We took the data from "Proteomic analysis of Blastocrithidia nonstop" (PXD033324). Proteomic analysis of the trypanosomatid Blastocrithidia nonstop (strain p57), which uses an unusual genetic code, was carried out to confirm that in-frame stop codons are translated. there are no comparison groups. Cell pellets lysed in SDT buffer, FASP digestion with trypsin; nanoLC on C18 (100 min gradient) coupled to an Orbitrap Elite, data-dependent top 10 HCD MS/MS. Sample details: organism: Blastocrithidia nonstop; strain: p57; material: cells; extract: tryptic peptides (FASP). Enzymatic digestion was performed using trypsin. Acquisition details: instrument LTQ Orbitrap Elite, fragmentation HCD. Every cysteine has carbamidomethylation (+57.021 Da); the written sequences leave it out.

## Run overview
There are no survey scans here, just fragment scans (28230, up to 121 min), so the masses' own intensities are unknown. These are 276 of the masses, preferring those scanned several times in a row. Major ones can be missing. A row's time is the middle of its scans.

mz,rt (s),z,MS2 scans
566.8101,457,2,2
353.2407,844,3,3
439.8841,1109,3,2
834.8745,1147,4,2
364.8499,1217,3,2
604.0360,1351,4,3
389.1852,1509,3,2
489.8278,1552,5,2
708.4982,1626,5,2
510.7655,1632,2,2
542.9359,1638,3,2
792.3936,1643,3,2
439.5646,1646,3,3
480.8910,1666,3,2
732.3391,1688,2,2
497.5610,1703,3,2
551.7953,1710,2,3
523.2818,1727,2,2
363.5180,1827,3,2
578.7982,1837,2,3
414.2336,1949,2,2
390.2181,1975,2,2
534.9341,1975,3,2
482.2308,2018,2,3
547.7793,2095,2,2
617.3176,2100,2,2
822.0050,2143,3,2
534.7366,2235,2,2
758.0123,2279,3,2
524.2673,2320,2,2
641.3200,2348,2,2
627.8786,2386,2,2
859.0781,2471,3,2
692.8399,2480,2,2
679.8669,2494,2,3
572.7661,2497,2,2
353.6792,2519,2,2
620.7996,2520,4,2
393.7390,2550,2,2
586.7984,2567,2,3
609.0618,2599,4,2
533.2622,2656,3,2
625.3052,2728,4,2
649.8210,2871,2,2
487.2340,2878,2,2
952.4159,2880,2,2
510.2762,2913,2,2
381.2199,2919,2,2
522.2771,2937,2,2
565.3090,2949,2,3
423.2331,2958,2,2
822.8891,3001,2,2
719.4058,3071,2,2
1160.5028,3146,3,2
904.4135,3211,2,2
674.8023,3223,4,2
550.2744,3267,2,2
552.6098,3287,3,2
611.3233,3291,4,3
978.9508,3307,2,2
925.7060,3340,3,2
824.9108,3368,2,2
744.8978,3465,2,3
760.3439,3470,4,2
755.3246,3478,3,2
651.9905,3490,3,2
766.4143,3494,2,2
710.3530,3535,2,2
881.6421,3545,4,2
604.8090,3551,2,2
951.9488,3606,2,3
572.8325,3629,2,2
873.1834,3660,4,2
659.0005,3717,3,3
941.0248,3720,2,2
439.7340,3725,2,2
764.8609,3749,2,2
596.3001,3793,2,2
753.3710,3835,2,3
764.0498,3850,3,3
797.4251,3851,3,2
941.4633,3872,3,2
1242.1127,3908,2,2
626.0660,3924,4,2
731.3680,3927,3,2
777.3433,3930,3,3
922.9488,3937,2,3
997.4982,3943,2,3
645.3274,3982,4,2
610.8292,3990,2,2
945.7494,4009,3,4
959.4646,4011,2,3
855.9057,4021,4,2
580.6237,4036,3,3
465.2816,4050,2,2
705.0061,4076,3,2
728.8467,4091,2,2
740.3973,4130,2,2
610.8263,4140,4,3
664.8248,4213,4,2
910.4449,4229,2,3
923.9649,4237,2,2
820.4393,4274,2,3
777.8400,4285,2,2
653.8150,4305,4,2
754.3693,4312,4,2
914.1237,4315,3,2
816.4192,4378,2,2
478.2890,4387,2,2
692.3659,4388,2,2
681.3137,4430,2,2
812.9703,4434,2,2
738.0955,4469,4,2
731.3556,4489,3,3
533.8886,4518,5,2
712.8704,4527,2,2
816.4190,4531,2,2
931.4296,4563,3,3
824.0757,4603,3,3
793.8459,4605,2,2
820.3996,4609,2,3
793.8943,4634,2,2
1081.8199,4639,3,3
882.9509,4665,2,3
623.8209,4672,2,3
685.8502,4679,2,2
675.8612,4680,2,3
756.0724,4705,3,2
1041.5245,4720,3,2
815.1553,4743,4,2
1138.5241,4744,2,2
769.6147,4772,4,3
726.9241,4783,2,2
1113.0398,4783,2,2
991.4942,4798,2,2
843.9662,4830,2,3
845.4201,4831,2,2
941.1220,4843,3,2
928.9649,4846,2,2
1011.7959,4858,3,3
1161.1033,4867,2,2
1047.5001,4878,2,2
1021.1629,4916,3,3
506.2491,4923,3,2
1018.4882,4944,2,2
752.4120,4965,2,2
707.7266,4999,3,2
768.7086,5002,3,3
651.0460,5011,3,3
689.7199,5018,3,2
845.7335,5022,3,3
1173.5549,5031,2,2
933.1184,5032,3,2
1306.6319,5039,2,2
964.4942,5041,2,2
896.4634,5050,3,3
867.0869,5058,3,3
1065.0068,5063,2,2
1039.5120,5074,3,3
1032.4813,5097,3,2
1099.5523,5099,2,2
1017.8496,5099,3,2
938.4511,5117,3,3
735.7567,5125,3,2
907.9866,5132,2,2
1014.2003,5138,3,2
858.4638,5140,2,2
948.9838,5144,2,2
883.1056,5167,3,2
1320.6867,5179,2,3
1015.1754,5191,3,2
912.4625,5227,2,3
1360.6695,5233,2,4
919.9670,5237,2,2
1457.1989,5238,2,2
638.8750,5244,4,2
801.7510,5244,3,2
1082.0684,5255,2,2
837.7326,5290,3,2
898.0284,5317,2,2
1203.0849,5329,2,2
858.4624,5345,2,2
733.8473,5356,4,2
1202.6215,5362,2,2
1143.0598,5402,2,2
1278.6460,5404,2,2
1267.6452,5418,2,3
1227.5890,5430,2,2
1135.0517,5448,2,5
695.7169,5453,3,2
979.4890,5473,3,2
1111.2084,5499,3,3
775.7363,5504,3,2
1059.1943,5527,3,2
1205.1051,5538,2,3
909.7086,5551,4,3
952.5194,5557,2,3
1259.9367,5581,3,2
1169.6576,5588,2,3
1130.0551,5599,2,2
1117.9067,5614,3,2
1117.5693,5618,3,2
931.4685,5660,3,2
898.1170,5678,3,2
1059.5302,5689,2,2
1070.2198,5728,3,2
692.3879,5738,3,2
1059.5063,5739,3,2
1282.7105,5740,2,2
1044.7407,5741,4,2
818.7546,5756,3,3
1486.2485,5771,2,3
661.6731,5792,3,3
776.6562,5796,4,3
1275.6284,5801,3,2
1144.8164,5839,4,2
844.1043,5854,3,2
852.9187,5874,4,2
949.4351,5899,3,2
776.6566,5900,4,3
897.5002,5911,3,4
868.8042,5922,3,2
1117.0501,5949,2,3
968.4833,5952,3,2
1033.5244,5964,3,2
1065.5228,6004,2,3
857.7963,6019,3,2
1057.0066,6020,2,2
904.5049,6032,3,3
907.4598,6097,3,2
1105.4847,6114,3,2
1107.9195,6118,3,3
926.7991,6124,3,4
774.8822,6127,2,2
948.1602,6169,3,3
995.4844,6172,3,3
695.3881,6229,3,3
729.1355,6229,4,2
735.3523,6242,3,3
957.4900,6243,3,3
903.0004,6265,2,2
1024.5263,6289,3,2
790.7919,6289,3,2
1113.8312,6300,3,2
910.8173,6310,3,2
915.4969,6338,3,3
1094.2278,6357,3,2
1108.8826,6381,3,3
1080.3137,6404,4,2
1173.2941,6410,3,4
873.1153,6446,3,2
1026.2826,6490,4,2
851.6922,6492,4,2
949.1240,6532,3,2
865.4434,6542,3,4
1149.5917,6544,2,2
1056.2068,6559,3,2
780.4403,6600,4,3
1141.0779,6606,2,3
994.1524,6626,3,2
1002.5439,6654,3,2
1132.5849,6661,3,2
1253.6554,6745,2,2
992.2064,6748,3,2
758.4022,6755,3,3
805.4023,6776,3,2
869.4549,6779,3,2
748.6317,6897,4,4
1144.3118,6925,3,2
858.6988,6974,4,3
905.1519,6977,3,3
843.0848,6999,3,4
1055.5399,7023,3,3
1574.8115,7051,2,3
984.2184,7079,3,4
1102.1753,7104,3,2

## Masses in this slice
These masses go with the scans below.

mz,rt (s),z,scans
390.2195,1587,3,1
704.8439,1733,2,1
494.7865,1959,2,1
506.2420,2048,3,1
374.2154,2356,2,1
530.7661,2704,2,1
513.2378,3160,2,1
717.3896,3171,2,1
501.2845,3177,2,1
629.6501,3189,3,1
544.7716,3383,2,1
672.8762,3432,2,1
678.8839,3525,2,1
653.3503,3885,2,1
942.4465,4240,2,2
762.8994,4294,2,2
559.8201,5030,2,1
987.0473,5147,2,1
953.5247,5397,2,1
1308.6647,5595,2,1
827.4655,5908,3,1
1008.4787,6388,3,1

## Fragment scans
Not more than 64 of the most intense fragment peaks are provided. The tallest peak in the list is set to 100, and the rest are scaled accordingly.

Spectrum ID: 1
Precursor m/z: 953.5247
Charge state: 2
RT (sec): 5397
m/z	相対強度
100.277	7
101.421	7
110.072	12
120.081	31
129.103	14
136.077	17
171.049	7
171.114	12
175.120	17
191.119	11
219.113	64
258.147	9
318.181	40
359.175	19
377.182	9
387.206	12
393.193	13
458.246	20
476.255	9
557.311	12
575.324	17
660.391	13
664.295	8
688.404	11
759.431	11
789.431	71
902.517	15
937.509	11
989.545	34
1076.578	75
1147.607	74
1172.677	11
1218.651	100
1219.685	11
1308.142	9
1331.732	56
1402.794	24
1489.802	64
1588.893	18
Possible sequences:
- FAVVSALAASSLPALVM[Oxidation]SR (prob. 80%)
- FAVVSALAASSLP[Oxidation]ALVMSR (prob. 15%)
Labelled peaks for the leading candidate: imm F 120.081; AV internal 171.114; y_1 175.120; a_2 191.119; b_2 219.113; VSA internal 258.147; b_3 318.181; b_6-H2O 557.311; b_6 575.324; b_7 688.404; b_8 759.431; y_7 789.431; y_8 902.517; y_9 989.545; y_10 1076.578; y_11 1147.607; y_12 1218.651; y_13 1331.732; y_14 1402.794; y_15 1489.802; y_16 1588.893

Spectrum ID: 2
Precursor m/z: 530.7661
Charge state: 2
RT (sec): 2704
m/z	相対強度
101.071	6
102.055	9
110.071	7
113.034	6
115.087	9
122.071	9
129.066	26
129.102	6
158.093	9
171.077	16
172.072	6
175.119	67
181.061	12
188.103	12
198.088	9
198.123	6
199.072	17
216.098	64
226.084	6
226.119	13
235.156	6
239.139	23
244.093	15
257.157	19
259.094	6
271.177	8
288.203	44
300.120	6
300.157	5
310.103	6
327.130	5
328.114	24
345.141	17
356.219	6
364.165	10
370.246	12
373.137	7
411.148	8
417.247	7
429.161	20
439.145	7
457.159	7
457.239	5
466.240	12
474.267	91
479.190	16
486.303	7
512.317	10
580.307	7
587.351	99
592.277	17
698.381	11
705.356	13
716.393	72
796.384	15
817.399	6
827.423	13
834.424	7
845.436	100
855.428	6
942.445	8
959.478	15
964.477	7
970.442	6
Possible sequences:
- TNEELADLR (prob. 99%)
Labelled peaks: imm E 102.055; y_1-NH3 158.093; y_1 175.119; a_2 188.103; b_2-H2O 198.088; b_2-NH3 199.072; b_2 216.098; NE-H2O internal 226.084; NE internal 244.093; EE internal 259.094; y_2-NH3 271.177; y_2 288.203; LAD internal 300.157; b_3-H2O 327.130; b_3-NH3 328.114; b_3 345.141; NEE internal 373.137; b_4-NH3 457.159; y_4-NH3 457.239; y_4 474.267; y_5 587.351; y_6-H2O 698.381; y_6 716.393; y_7-H2O 827.423; y_7 845.436; y_8-NH3 942.445; y_8 959.478

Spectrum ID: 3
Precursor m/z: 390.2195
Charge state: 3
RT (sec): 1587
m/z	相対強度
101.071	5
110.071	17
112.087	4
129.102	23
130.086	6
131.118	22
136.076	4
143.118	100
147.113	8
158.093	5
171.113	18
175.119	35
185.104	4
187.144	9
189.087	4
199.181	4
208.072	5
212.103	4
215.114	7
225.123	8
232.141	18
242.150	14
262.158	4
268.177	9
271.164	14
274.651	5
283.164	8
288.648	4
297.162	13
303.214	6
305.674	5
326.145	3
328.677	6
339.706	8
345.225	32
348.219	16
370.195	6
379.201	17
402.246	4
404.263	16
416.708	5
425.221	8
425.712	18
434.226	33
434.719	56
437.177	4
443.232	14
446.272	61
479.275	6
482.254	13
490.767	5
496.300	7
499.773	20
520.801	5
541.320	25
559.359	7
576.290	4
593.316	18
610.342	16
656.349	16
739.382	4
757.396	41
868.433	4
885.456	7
Possible sequences:
- GLLQTDHTKR (prob. 99%)
Labelled peaks: imm Q 101.071; imm H 110.071; imm R-NH3 112.087; a_2 143.118; y_1-NH3 158.093; b_2 171.113; y_1 175.119; LQ internal 242.150; y_4-H2O++ 262.158; y_4++ 271.164; y_2 303.214; y_5++ 328.677; y_6-H2O++ 370.195; y_6++ 379.201; y_3 404.263; y_7-H2O++ 434.226; y_7-NH3++ 434.719; y_7++ 443.232; y_8-H2O++ 490.767; y_8++ 499.773; y_4 541.320; y_5 656.349; y_6-H2O 739.382; y_6 757.396; y_7-NH3 868.433; y_7 885.456
Apparently also in the isolation window: KRPNNLTIGR, charge 3, m/z 390.23; its peaks: y_2 232.141; y_3 345.225; y_4 446.272; b_4 496.300; y_5 559.359; b_5 610.342

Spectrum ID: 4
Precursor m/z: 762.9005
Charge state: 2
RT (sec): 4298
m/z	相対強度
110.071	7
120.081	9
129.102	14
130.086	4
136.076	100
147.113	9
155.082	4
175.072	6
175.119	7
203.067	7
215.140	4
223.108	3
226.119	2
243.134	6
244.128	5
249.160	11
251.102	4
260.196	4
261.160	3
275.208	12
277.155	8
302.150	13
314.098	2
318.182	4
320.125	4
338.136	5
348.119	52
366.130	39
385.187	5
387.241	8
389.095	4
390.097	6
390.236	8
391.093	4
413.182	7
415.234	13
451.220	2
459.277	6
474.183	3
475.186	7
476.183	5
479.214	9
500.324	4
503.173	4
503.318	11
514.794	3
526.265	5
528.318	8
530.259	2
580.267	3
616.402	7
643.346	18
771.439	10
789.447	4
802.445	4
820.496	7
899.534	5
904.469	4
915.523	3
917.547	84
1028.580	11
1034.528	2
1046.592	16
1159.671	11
Possible sequences:
- DSYLEPGFLLDKK (prob. 99%)
Labelled peaks: imm F 120.081; y_1-H2O 129.102; y_1-NH3 130.086; imm Y 136.076; y_1 147.113; PG internal 155.082; a_2 175.072; b_2 203.067; LE-CO internal 215.140; SY-CO internal 223.108; LE internal 243.134; DK internal 244.128; YL-CO internal 249.160; SY internal 251.102; FL internal 261.160; y_2 275.208; YL internal 277.155; PGF internal 302.150; GFL internal 318.182; a_3 338.136; b_3-H2O 348.119; b_3 366.130; y_3 390.236; PGFL internal 415.234; a_4 451.220; y_8++ 459.277; b_4 479.214; y_4 503.318; y_9-H2O++ 514.794; PGFLL internal 528.318; y_5 616.402; PGFLLD internal 643.346; y_7 820.496; y_8-H2O 899.534; y_8 917.547; y_9-H2O 1028.580; y_9 1046.592; y_10 1159.671

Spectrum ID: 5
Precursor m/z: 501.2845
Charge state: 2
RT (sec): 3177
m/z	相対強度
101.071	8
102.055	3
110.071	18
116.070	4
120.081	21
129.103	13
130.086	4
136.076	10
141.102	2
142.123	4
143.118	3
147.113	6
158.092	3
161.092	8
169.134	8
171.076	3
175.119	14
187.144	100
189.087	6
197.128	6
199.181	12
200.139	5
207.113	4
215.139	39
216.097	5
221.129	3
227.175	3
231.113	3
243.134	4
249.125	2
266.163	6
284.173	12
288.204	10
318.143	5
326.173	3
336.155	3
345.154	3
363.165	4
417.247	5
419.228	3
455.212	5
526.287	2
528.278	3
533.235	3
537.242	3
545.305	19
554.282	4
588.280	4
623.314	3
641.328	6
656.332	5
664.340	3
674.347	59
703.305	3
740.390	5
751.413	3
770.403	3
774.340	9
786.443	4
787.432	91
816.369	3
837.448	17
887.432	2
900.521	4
Possible sequences:
- TLIEQELR (prob. 99%)
Labelled peaks: imm Q 101.071; imm E 102.055; y_1-NH3 158.092; y_1 175.119; a_2 187.144; b_2-H2O 197.128; LI-CO internal 199.181; b_2 215.139; LI internal 227.175; IE internal 243.134; y_2 288.204; y_3 417.247; y_4-NH3 528.278; y_4 545.305; y_5-H2O 656.332; y_5 674.347; y_6-NH3 770.403; y_6 787.432; y_7 900.521

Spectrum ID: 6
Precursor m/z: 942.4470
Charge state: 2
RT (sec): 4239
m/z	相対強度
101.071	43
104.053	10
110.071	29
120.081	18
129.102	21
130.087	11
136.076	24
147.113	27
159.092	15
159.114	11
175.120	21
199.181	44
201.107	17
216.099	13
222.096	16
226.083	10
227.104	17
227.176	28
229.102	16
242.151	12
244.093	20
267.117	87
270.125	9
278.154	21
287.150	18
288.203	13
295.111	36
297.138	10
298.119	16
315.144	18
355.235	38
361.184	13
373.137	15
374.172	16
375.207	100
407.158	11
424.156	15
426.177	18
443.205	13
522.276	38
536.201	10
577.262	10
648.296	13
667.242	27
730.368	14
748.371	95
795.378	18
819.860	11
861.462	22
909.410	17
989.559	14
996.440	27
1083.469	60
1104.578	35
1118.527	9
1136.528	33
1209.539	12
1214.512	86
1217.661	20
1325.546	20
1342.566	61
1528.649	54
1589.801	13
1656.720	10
Possible sequences:
- MYENEIN[Deamidated]KLPEFPMK (prob. 99%)
Labelled peaks: imm M 104.053; imm F 120.081; y_1-H2O 129.102; y_1-NH3 130.087; imm Y 136.076; y_1 147.113; PM-CO internal 201.107; EN-CO internal 216.099; EN-H2O internal 226.083; PE internal 227.104; PM internal 229.102; EN internal 244.093; a_2 267.117; y_2 278.154; b_2 295.111; ENE internal 373.137; PEF internal 374.172; y_3 375.207; YEN internal 407.158; b_3 424.156; y_4 522.276; YENE internal 536.201; b_5 667.242; y_6-H2O 730.368; y_6 748.371; y_7 861.462; y_8 989.559; y_9 1104.578; b_9-H2O 1118.527; b_9 1136.528; y_10 1217.661; y_13 1589.801

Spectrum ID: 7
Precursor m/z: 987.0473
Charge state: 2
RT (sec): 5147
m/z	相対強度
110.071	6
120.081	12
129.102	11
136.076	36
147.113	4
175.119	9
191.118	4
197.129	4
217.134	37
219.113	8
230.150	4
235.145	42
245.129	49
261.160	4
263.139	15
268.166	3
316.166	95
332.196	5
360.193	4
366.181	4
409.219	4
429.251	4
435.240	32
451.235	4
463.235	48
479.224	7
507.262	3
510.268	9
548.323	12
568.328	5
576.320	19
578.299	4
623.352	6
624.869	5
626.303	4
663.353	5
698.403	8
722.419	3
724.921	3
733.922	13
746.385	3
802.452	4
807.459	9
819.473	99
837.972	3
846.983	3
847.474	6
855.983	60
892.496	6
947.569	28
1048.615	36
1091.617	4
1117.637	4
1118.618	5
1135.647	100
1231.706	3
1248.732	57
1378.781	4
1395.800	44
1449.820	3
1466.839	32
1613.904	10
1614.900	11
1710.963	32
Possible sequences:
- YVPFAFLSTKPVLTFSR (prob. 99%)
Labelled peaks: imm F 120.081; imm Y 136.076; y_1 175.119; FA-CO internal 191.118; VP internal 197.129; FA internal 219.113; TK internal 230.150; a_2 235.145; b_2-H2O 245.129; FL internal 261.160; b_2 263.139; PFA internal 316.166; a_3 332.196; b_3 360.193; FAF internal 366.181; y_3 409.219; PFAF internal 463.235; b_4 507.262; y_4 510.268; y_10++ 568.328; PFAFL internal 576.320; b_5 578.299; y_5 623.352; y_11++ 624.869; PFAFLS internal 663.353; y_12++ 698.403; y_6 722.419; y_13-H2O++ 724.921; y_13++ 733.922; y_7-NH3 802.452; y_14++ 807.459; y_7 819.473; y_15-H2O++ 846.983; b_15-H2O++ 847.474; y_15++ 855.983; y_8 947.569; y_9 1048.615; y_10-H2O 1117.637; y_10-NH3 1118.618; y_10 1135.647; y_11-NH3 1231.706; y_11 1248.732; y_12-NH3 1378.781; y_12 1395.800; y_13-NH3 1449.820; y_13 1466.839; y_14 1613.904; y_14 13C 1614.900; y_15 1710.963

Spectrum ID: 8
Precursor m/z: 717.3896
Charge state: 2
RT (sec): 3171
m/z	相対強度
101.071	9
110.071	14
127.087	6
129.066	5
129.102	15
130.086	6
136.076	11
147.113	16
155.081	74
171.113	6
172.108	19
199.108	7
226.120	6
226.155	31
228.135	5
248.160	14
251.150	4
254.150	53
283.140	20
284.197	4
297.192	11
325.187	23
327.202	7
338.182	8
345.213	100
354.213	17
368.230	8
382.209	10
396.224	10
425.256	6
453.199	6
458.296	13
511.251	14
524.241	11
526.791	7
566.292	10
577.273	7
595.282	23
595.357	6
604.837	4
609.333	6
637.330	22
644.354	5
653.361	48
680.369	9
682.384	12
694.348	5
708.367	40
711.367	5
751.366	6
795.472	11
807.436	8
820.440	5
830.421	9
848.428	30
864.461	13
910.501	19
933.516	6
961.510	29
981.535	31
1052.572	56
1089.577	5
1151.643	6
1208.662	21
Possible sequences:
- GAPGVAADLSHIPTK (prob. 99%)
Labelled peaks: a_2 101.071; imm H 110.071; PG-CO internal 127.087; b_2 129.066; y_1-H2O 129.102; y_1-NH3 130.086; y_1 147.113; PG internal 155.081; VA internal 171.113; PT internal 199.108; b_3 226.120; GVA internal 228.135; y_2 248.160; HI internal 251.150; PGV internal 254.150; b_4 283.140; APGV internal 325.187; y_3-H2O 327.202; LSH internal 338.182; y_3 345.213; a_5 354.213; b_5 382.209; PGVAA internal 396.224; y_4 458.296; PGVAAD internal 511.251; y_10++ 526.791; y_5 595.357; y_12++ 604.837; y_13-H2O++ 644.354; y_13++ 653.361; y_14-NH3++ 680.369; y_6 682.384; y_7 795.472; y_8 910.501; y_9 981.535; y_10 1052.572; b_12 1089.577; y_11 1151.643; y_12 1208.662

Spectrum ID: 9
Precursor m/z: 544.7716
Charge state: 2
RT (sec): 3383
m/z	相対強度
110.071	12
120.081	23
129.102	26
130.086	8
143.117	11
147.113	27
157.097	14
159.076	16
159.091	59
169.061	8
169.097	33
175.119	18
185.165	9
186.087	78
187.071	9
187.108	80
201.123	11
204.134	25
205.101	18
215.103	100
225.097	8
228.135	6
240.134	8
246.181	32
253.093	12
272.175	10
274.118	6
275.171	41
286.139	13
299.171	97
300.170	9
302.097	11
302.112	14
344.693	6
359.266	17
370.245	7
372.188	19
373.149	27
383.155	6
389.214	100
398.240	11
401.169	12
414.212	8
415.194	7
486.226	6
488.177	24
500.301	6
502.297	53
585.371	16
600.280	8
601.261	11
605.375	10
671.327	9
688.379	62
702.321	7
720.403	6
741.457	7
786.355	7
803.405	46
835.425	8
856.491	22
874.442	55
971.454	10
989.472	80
Possible sequences:
- VDADWINAGK (prob. 99%)
Labelled peaks: y_1-H2O 129.102; y_1-NH3 130.086; y_1 147.113; DA-CO internal 159.076; imm W 159.091; NA internal 186.087; DA internal 187.071; a_2 187.108; y_2 204.134; b_2 215.103; IN internal 228.135; WI-CO internal 272.175; DW-CO internal 274.118; y_3 275.171; b_3 286.139; INA internal 299.171; WI internal 300.170; DAD internal 302.097; DW internal 302.112; y_6++ 344.693; y_4-NH3 372.188; ADW internal 373.149; b_4-H2O 383.155; y_4 389.214; b_4 401.169; WIN internal 414.212; DADW internal 488.177; y_5 502.297; y_6 688.379; y_7 803.405; y_8 874.442; y_9-H2O 971.454; y_9 989.472

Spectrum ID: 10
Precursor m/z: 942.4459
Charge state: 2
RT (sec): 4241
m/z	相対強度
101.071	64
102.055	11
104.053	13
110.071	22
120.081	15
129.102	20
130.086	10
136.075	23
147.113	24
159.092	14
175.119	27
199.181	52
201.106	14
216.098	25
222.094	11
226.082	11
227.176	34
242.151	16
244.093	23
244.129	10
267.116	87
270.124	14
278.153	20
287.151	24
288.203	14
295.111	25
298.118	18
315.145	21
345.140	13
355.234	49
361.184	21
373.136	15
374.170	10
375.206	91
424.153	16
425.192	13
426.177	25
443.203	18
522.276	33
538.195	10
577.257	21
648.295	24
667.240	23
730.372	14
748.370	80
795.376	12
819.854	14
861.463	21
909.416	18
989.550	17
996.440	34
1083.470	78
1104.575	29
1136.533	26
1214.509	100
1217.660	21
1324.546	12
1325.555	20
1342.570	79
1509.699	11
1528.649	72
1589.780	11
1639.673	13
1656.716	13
The same precursor as scan 6 and at about the same time. Shared peaks include scan 6's y_2, y_3, y_4, y_6, y_8, y_9, y_10 and y_13.
Possible sequences:
- MYENEIN[Deamidated]KLPEFPMK (prob. 99%)
Labelled peaks: imm E 102.055; imm M 104.053; imm F 120.081; y_1-H2O 129.102; y_1-NH3 130.086; imm Y 136.075; y_1 147.113; a_2 267.116; y_2 278.153; b_2 295.111; ENE internal 373.136; PEF internal 374.170; y_3 375.206; b_3 424.153; y_4 522.276; b_4 538.195; b_5 667.240; y_6 748.370; y_8 989.550; y_9 1104.575; b_9 1136.533; y_10 1217.660; b_12 1509.699; y_13 1589.780

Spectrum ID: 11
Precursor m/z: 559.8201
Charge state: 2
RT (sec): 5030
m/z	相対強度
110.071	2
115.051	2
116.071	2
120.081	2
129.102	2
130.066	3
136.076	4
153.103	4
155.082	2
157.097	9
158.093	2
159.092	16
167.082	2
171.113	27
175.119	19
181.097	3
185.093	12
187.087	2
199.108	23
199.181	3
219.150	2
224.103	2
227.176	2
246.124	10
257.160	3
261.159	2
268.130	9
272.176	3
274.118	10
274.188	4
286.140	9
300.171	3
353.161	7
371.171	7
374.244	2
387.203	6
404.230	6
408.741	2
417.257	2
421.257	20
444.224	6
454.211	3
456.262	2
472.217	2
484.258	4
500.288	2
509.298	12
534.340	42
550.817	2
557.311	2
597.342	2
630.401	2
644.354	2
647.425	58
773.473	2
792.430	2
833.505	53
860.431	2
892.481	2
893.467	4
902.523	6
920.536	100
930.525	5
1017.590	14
Possible sequences:
- TPSWLIFVR (prob. 99%)
Labelled peaks: imm F 120.081; PS-CO internal 157.097; y_1-NH3 158.093; imm W 159.092; PS-H2O internal 167.082; a_2 171.113; y_1 175.119; b_2-H2O 181.097; PS internal 185.093; b_2 199.108; LI-CO internal 199.181; LI internal 227.176; SW-CO internal 246.124; y_2-NH3 257.160; IF internal 261.159; b_3-H2O 268.130; WL-CO internal 272.176; SW internal 274.118; y_2 274.188; b_3 286.140; WL internal 300.171; PSW-H2O internal 353.161; PSW internal 371.171; LIF internal 374.244; SWL internal 387.203; y_3-NH3 404.230; y_6-NH3++ 408.741; y_6++ 417.257; y_3 421.257; a_4 444.224; b_4-H2O 454.211; b_4 472.217; PSWL internal 484.258; y_8-H2O++ 500.288; y_8++ 509.298; y_4 534.340; p-H2O++ 550.817; PSWLI internal 597.342; y_5-NH3 630.401; y_5 647.425; y_6 833.505; y_7-H2O 902.523; y_7 920.536; y_8 1017.590

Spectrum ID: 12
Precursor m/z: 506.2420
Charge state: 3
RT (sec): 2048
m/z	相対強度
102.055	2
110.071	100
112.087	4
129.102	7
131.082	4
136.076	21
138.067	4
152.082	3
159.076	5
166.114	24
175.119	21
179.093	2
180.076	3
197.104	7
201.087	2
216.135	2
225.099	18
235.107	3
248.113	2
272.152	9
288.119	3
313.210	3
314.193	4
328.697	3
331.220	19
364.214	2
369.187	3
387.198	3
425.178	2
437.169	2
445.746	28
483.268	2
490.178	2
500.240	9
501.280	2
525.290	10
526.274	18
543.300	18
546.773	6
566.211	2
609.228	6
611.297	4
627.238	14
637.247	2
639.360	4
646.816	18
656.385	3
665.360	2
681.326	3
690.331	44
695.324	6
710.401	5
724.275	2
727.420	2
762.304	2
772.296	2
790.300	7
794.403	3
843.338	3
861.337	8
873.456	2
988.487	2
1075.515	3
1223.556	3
Possible sequences:
- HSAESDYAIPDRR (prob. 99%)
Labelled peaks: imm E 102.055; imm H 110.071; imm R-NH3 112.087; SA-CO internal 131.082; imm Y 136.076; SA internal 159.076; y_2++ 166.114; y_1 175.119; a_2 197.104; AE internal 201.087; b_2 225.099; YA internal 235.107; y_4++ 272.152; SAE internal 288.119; y_2-H2O 313.210; y_2-NH3 314.193; y_5++ 328.697; y_2 331.220; y_6++ 364.214; PDR internal 369.187; b_4 425.178; SDYA internal 437.169; y_7++ 445.746; p-H2O+++ 500.240; y_4-H2O 525.290; y_4-NH3 526.274; y_4 543.300; y_9++ 546.773; b_6-H2O 609.228; y_10++ 611.297; b_6 627.238; y_5-NH3 639.360; y_11++ 646.816; y_5 656.385; y_12-H2O++ 681.326; y_12++ 690.331; y_6-NH3 710.401; y_6 727.420; a_7 762.304; b_7-H2O 772.296; b_7 790.300; b_8 861.337; y_7-NH3 873.456; y_8-NH3 988.487; y_9-NH3 1075.515

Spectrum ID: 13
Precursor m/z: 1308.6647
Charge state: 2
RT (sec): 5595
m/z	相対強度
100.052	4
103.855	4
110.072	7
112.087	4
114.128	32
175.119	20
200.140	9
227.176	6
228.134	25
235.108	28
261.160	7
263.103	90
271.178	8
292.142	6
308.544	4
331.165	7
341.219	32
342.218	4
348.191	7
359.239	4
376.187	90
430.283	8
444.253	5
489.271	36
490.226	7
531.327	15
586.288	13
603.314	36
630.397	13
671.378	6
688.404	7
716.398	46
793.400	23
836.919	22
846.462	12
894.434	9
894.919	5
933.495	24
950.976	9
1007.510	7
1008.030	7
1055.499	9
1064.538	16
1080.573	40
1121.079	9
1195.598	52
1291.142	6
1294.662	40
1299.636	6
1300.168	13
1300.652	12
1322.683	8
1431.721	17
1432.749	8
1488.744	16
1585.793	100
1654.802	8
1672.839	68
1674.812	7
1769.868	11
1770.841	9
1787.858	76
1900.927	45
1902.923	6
Possible sequences:
- DFLINLIDSPGHVDFSSEVTAALR (prob. 99%)
Labelled peaks: imm H 110.072; imm R-NH3 112.087; y_1 175.119; IN-CO internal 200.140; LI internal 227.176; IN internal 228.134; a_2 235.108; FL internal 261.160; b_2 263.103; y_2-NH3 271.178; PGH internal 292.142; LIN internal 341.219; y_3-NH3 342.218; a_3 348.191; y_3 359.239; b_3 376.187; y_4 430.283; b_4 489.271; y_5 531.327; b_5-NH3 586.288; b_5 603.314; y_6 630.397; a_6 688.404; b_6 716.398; y_15++ 793.400; y_16++ 836.919; y_8 846.462; y_17++ 894.434; y_9 933.495; y_18++ 950.976; y_19++ 1007.510; y_20++ 1064.538; y_10 1080.573; y_21++ 1121.079; y_11 1195.598; y_12 1294.662; p-NH3++ 1300.168; b_12 1322.683; y_13 1431.721; y_14 1488.744; y_15 1585.793; y_16-H2O 1654.802; y_16 1672.839; y_17-H2O 1769.868; y_17 1787.858; y_18 1900.927

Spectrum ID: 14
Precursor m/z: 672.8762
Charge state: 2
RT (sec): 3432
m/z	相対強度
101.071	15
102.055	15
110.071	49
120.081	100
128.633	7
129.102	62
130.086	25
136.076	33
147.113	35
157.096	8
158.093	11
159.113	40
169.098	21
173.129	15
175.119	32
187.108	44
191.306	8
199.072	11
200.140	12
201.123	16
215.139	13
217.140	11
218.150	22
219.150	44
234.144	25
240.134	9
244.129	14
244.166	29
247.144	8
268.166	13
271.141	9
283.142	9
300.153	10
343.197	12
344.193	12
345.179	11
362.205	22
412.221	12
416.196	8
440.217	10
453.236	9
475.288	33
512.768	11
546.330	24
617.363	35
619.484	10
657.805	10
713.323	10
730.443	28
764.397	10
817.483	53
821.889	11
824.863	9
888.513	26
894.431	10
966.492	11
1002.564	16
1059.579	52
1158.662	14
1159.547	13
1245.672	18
Possible sequences:
- VSVGNATLAALNSK (prob. 98%)
Labelled peaks: y_1-H2O 129.102; y_1-NH3 130.086; y_1 147.113; a_2 159.113; b_2-H2O 169.098; b_2 187.108; y_2 234.144; SVG internal 244.129; b_3-H2O 268.166; VGN internal 271.141; b_4 343.197; b_5-NH3 440.217; y_8 817.483; y_9 888.513; y_10 1002.564; y_11 1059.579; y_13 1245.672

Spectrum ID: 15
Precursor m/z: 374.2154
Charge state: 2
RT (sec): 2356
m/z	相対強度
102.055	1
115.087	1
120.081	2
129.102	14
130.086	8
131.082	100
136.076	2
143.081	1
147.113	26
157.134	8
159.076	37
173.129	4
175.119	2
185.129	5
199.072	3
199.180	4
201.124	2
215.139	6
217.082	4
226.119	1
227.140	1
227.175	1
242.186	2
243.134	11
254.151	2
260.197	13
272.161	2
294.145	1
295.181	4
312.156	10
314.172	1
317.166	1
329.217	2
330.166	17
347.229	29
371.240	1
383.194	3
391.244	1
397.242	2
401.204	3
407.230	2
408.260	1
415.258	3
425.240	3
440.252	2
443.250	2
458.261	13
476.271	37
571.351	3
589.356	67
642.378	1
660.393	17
Possible sequences:
- SALESLK (prob. 90%)
Labelled peaks: imm E 102.055; y_1-H2O 129.102; y_1-NH3 130.086; a_2 131.082; y_1 147.113; AL-CO internal 157.134; b_2 159.076; SL-CO internal 173.129; AL internal 185.129; ES-H2O internal 199.072; SL internal 201.124; LE-CO internal 215.139; ES internal 217.082; y_2-H2O 242.186; LE internal 243.134; b_3-H2O 254.151; y_2 260.197; b_3 272.161; y_5++ 295.181; LES-H2O internal 312.156; ALE internal 314.172; y_3-H2O 329.217; LES internal 330.166; y_3 347.229; b_4-H2O 383.194; b_4 401.204; LESL internal 443.250; y_4-H2O 458.261; y_4 476.271; y_5-H2O 571.351; y_5 589.356; y_6-H2O 642.378; y_6 660.393

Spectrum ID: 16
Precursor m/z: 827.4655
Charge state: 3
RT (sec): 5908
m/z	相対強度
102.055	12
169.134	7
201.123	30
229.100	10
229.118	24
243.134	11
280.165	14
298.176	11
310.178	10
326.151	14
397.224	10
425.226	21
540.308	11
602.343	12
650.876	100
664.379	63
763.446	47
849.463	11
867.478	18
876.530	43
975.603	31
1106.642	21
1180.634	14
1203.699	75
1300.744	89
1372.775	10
Possible sequences:
- EVVEPVTILEAPPMVIVGIVGYR (prob. 90%)
Labelled peaks: a_1 102.055; a_2 201.123; PM internal 229.100; b_2 229.118; LE internal 243.134; PVT-H2O internal 280.165; PVT internal 298.176; b_3-H2O 310.178; PPM internal 326.151; y_11++ 602.343; y_12++ 650.876; y_6 664.379; y_7 763.446; b_8-H2O 849.463; b_8 867.478; y_8 876.530; y_9 975.603; y_10 1106.642; b_11 1180.634; y_11 1203.699; y_12 1300.744

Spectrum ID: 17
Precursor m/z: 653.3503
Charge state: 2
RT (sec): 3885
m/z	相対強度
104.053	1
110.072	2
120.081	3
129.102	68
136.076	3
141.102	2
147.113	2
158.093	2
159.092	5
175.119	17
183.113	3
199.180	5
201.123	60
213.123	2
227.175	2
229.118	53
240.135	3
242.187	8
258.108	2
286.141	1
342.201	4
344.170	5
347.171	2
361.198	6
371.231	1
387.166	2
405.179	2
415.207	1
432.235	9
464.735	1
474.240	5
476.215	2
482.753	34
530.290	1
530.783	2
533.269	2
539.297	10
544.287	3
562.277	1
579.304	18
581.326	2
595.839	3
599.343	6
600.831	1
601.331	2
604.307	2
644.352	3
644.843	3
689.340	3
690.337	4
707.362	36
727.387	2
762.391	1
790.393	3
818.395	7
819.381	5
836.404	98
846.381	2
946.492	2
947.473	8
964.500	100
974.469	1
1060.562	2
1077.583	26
Possible sequences:
- DLIKEQFAWR (prob. 99%)
Labelled peaks: imm F 120.081; y_1-NH3 158.093; imm W 159.092; y_1 175.119; LI-CO internal 199.180; a_2 201.123; LI internal 227.175; b_2 229.118; IK internal 242.187; EQ internal 258.108; b_3 342.201; y_2-NH3 344.170; QFA internal 347.171; y_2 361.198; IKE internal 371.231; EQF-H2O internal 387.166; EQF internal 405.179; y_3-NH3 415.207; y_3 432.235; y_7-NH3++ 474.240; EQFA internal 476.215; y_7++ 482.753; y_8-H2O++ 530.290; y_8-NH3++ 530.783; KEQF internal 533.269; y_8++ 539.297; y_4-NH3 562.277; y_4 579.304; b_5-H2O 581.326; y_9++ 595.839; b_5 599.343; p-H2O++ 644.352; p-NH3++ 644.843; y_5-NH3 690.337; y_5 707.362; y_6-H2O 818.395; y_6-NH3 819.381; y_6 836.404; y_7-H2O 946.492; y_7-NH3 947.473; y_7 964.500; y_8-NH3 1060.562; y_8 1077.583

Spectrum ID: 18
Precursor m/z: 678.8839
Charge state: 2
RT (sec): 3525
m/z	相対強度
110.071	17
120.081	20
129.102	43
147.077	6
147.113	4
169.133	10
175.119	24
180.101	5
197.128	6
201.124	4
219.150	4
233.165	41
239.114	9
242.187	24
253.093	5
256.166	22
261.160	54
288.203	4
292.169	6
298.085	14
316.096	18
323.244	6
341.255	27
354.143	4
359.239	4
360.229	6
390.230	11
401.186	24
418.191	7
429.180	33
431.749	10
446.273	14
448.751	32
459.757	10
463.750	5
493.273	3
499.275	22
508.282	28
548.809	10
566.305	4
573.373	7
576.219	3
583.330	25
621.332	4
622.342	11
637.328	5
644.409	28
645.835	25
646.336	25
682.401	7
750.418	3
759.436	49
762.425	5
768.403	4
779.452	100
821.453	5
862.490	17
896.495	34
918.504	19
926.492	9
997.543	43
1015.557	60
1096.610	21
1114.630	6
Possible sequences:
- LFVTHDAATILR (prob. 99%)
Labelled peaks: imm H 110.071; imm F 120.081; y_1 175.119; a_2 233.165; b_2 261.160; y_2 288.203; THD internal 354.143; b_3 360.229; y_8++ 448.751; y_9++ 499.275; y_10++ 548.809; y_5 573.373; y_11++ 622.342; y_6 644.409; y_7 759.436; y_8 896.495; y_9 997.543; y_10 1096.610

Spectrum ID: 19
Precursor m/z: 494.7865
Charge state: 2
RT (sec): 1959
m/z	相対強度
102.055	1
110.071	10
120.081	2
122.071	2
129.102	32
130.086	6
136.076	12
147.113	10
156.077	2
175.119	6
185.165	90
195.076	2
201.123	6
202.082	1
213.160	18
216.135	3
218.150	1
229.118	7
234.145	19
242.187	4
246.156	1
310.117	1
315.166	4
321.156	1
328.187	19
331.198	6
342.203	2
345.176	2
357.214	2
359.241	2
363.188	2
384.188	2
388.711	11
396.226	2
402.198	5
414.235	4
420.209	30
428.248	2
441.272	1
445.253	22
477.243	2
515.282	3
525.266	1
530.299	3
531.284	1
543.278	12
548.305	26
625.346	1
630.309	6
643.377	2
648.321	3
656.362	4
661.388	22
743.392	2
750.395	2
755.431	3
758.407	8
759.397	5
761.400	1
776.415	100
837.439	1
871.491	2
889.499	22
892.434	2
Possible sequences:
- VIDLKGESK (prob. 99%)
Labelled peaks: imm E 102.055; y_1-H2O 129.102; y_1-NH3 130.086; y_1 147.113; a_2 185.165; ID-CO internal 201.123; b_2 213.160; y_2-H2O 216.135; ID internal 229.118; y_2 234.145; LK internal 242.187; KGE internal 315.166; b_3 328.187; y_6++ 331.198; IDL internal 342.203; y_3-H2O 345.176; DLK internal 357.214; y_3 363.188; y_7++ 388.711; y_4-H2O 402.198; DLKG internal 414.235; y_4 420.209; LKGE internal 428.248; b_4 441.272; y_8++ 445.253; y_5-H2O 530.299; y_5 548.305; y_6-H2O 643.377; y_6 661.388; b_7 755.431; y_7-H2O 758.407; y_7 776.415; y_8-H2O 871.491; y_8 889.499

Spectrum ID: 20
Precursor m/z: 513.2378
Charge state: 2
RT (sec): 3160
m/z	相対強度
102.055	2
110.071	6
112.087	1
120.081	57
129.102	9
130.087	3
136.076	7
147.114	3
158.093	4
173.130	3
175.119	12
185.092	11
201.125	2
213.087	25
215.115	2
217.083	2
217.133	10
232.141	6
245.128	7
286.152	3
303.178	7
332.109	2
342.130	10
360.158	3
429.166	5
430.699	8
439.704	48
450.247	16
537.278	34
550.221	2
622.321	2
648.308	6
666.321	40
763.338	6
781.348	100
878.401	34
Possible sequences:
- FPDESFAGR (prob. 99%)
Labelled peaks: imm E 102.055; imm R-NH3 112.087; imm F 120.081; y_1-NH3 158.093; y_1 175.119; PD-CO internal 185.092; PD internal 213.087; y_2-NH3 215.115; ES internal 217.083; a_2 217.133; y_2 232.141; b_2 245.128; y_3-NH3 286.152; y_3 303.178; DES internal 332.109; PDE internal 342.130; b_3 360.158; y_8-H2O++ 430.699; y_8++ 439.704; y_4 450.247; y_5 537.278; y_6-H2O 648.308; y_6 666.321; y_7-H2O 763.338; y_7 781.348; y_8 878.401

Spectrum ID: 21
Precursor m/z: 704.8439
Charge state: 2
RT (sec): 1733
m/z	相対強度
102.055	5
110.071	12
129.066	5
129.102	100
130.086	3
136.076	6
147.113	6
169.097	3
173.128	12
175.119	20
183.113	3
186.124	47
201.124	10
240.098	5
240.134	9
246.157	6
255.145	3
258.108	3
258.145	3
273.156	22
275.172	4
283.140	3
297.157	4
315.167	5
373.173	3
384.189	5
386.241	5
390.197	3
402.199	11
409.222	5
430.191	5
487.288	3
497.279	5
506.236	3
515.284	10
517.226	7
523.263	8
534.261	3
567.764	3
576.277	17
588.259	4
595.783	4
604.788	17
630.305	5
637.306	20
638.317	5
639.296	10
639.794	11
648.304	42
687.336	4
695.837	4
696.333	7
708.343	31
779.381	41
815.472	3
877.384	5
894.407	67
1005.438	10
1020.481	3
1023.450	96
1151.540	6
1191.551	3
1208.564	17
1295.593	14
Possible sequences:
- ISGKEDAANNYAR (prob. 99%)
Labelled peaks: imm E 102.055; imm Y 136.076; a_2 173.128; y_1 175.119; b_2-H2O 183.113; GK internal 186.124; b_2 201.124; b_3-H2O 240.134; y_2 246.157; SGK-H2O internal 255.145; DAA internal 258.108; b_3 258.145; SGK internal 273.156; GKE-H2O internal 297.157; GKE internal 315.167; KED internal 373.173; b_4 386.241; y_7++ 390.197; SGKE internal 402.199; y_3 409.222; GKED internal 430.191; a_5 487.288; y_4-NH3 506.236; b_5 515.284; y_4 523.263; y_10-NH3++ 567.764; y_10++ 576.277; y_11-H2O++ 595.783; y_11++ 604.788; b_6 630.305; y_5 637.306; y_12-H2O++ 639.296; y_12-NH3++ 639.794; y_12++ 648.304; p-H2O++ 695.837; p-NH3++ 696.333; y_6 708.343; y_7 779.381; y_8-NH3 877.384; y_8 894.407; y_9-H2O 1005.438; y_9 1023.450; y_10 1151.540; y_11-NH3 1191.551; y_11 1208.564; y_12 1295.593

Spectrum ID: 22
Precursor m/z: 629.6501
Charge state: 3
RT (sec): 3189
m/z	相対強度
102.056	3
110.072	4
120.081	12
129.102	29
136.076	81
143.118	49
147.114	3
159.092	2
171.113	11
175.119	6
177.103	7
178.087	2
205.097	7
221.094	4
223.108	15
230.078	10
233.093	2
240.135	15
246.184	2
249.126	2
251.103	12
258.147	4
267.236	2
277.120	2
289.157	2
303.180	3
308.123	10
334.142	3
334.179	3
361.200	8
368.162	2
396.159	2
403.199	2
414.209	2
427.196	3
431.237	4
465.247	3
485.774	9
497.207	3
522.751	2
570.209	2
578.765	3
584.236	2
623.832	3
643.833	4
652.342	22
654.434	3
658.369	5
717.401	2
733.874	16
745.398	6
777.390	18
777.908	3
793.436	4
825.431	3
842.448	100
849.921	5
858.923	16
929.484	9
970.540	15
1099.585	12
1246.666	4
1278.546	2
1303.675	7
Possible sequences:
- GIYSYGFEKPSNIQQR (prob. 99%)
Labelled peaks: imm E 102.056; imm F 120.081; imm Y 136.076; a_2 143.118; b_2 171.113; y_1 175.119; GF-CO internal 177.103; GF internal 205.097; YG internal 221.094; YS-CO internal 223.108; YS-H2O internal 233.093; EK-H2O internal 240.135; FE-CO internal 249.126; YS internal 251.103; EK internal 258.147; FE internal 277.120; y_2 303.180; SYG internal 308.123; GFE internal 334.142; b_3 334.179; YGF internal 368.162; b_4-H2O 403.199; y_3-NH3 414.209; y_3 431.237; y_8++ 485.774; YGFE internal 497.207; y_10++ 623.832; y_11-NH3++ 643.833; y_11++ 652.342; y_5 658.369; y_12++ 733.874; y_6 745.398; y_13++ 777.390; y_7-NH3 825.431; y_7 842.448; y_14-H2O++ 849.921; y_14++ 858.923; y_8 970.540; y_9 1099.585; y_10 1246.666; y_11 1303.675

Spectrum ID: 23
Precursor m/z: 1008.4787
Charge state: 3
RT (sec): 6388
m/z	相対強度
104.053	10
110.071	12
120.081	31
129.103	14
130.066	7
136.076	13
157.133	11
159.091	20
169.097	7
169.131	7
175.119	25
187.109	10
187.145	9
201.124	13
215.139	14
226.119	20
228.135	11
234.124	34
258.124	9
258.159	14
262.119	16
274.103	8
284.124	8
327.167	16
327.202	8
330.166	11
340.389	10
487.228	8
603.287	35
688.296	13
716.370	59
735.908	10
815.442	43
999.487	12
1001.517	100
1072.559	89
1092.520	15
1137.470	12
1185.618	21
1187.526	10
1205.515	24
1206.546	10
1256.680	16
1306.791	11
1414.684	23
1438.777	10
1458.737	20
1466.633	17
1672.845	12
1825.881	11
Possible sequences:
- NFPQTTMEGMTLDVSDAIAWVLNNAER (prob. 99%)
Labelled peaks: imm M 104.053; imm F 120.081; imm W 159.091; VS-H2O internal 169.097; y_1 175.119; VS internal 187.109; TL-CO internal 187.145; TL internal 215.139; PQ internal 226.119; LN internal 228.135; a_2 234.124; AW internal 258.124; b_2 262.119; SDA internal 274.103; PQT internal 327.167; VLN internal 327.202; TLD internal 330.166; b_4 487.228; y_5 603.287; PQTTME internal 688.296; y_6 716.370; y_7 815.442; y_8 1001.517; y_9 1072.559; b_10 1137.470; y_11 1256.680; y_13 1458.737; b_13 1466.633; y_15 1672.845

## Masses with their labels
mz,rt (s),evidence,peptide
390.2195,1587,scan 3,GLLQTDHTKR
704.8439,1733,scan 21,ISGKEDAANNYAR
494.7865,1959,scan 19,VIDLKGESK
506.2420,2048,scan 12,HSAESDYAIPDRR
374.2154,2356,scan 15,SALESLK
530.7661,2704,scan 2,TNEELADLR
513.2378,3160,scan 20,FPDESFAGR
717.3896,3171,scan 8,GAPGVAADLSHIPTK
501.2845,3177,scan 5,TLIEQELR
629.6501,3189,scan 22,GIYSYGFEKPSNIQQR
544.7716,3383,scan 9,VDADWINAGK
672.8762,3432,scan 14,VSVGNATLAALNSK
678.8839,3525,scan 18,LFVTHDAATILR
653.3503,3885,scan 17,DLIKEQFAWR
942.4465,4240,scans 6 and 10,MYENEIN[Deamidated]KLPEFPMK
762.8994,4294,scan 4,DSYLEPGFLLDKK
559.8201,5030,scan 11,TPSWLIFVR
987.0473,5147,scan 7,YVPFAFLSTKPVLTFSR
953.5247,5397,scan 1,FAVVSALAASSLPALVM[Oxidation]SR (site uncertain)
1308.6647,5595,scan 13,DFLINLIDSPGHVDFSSEVTAALR
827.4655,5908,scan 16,EVVEPVTILEAPPMVIVGIVGYR
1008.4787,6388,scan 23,NFPQTTMEGMTLDVSDAIAWVLNNAER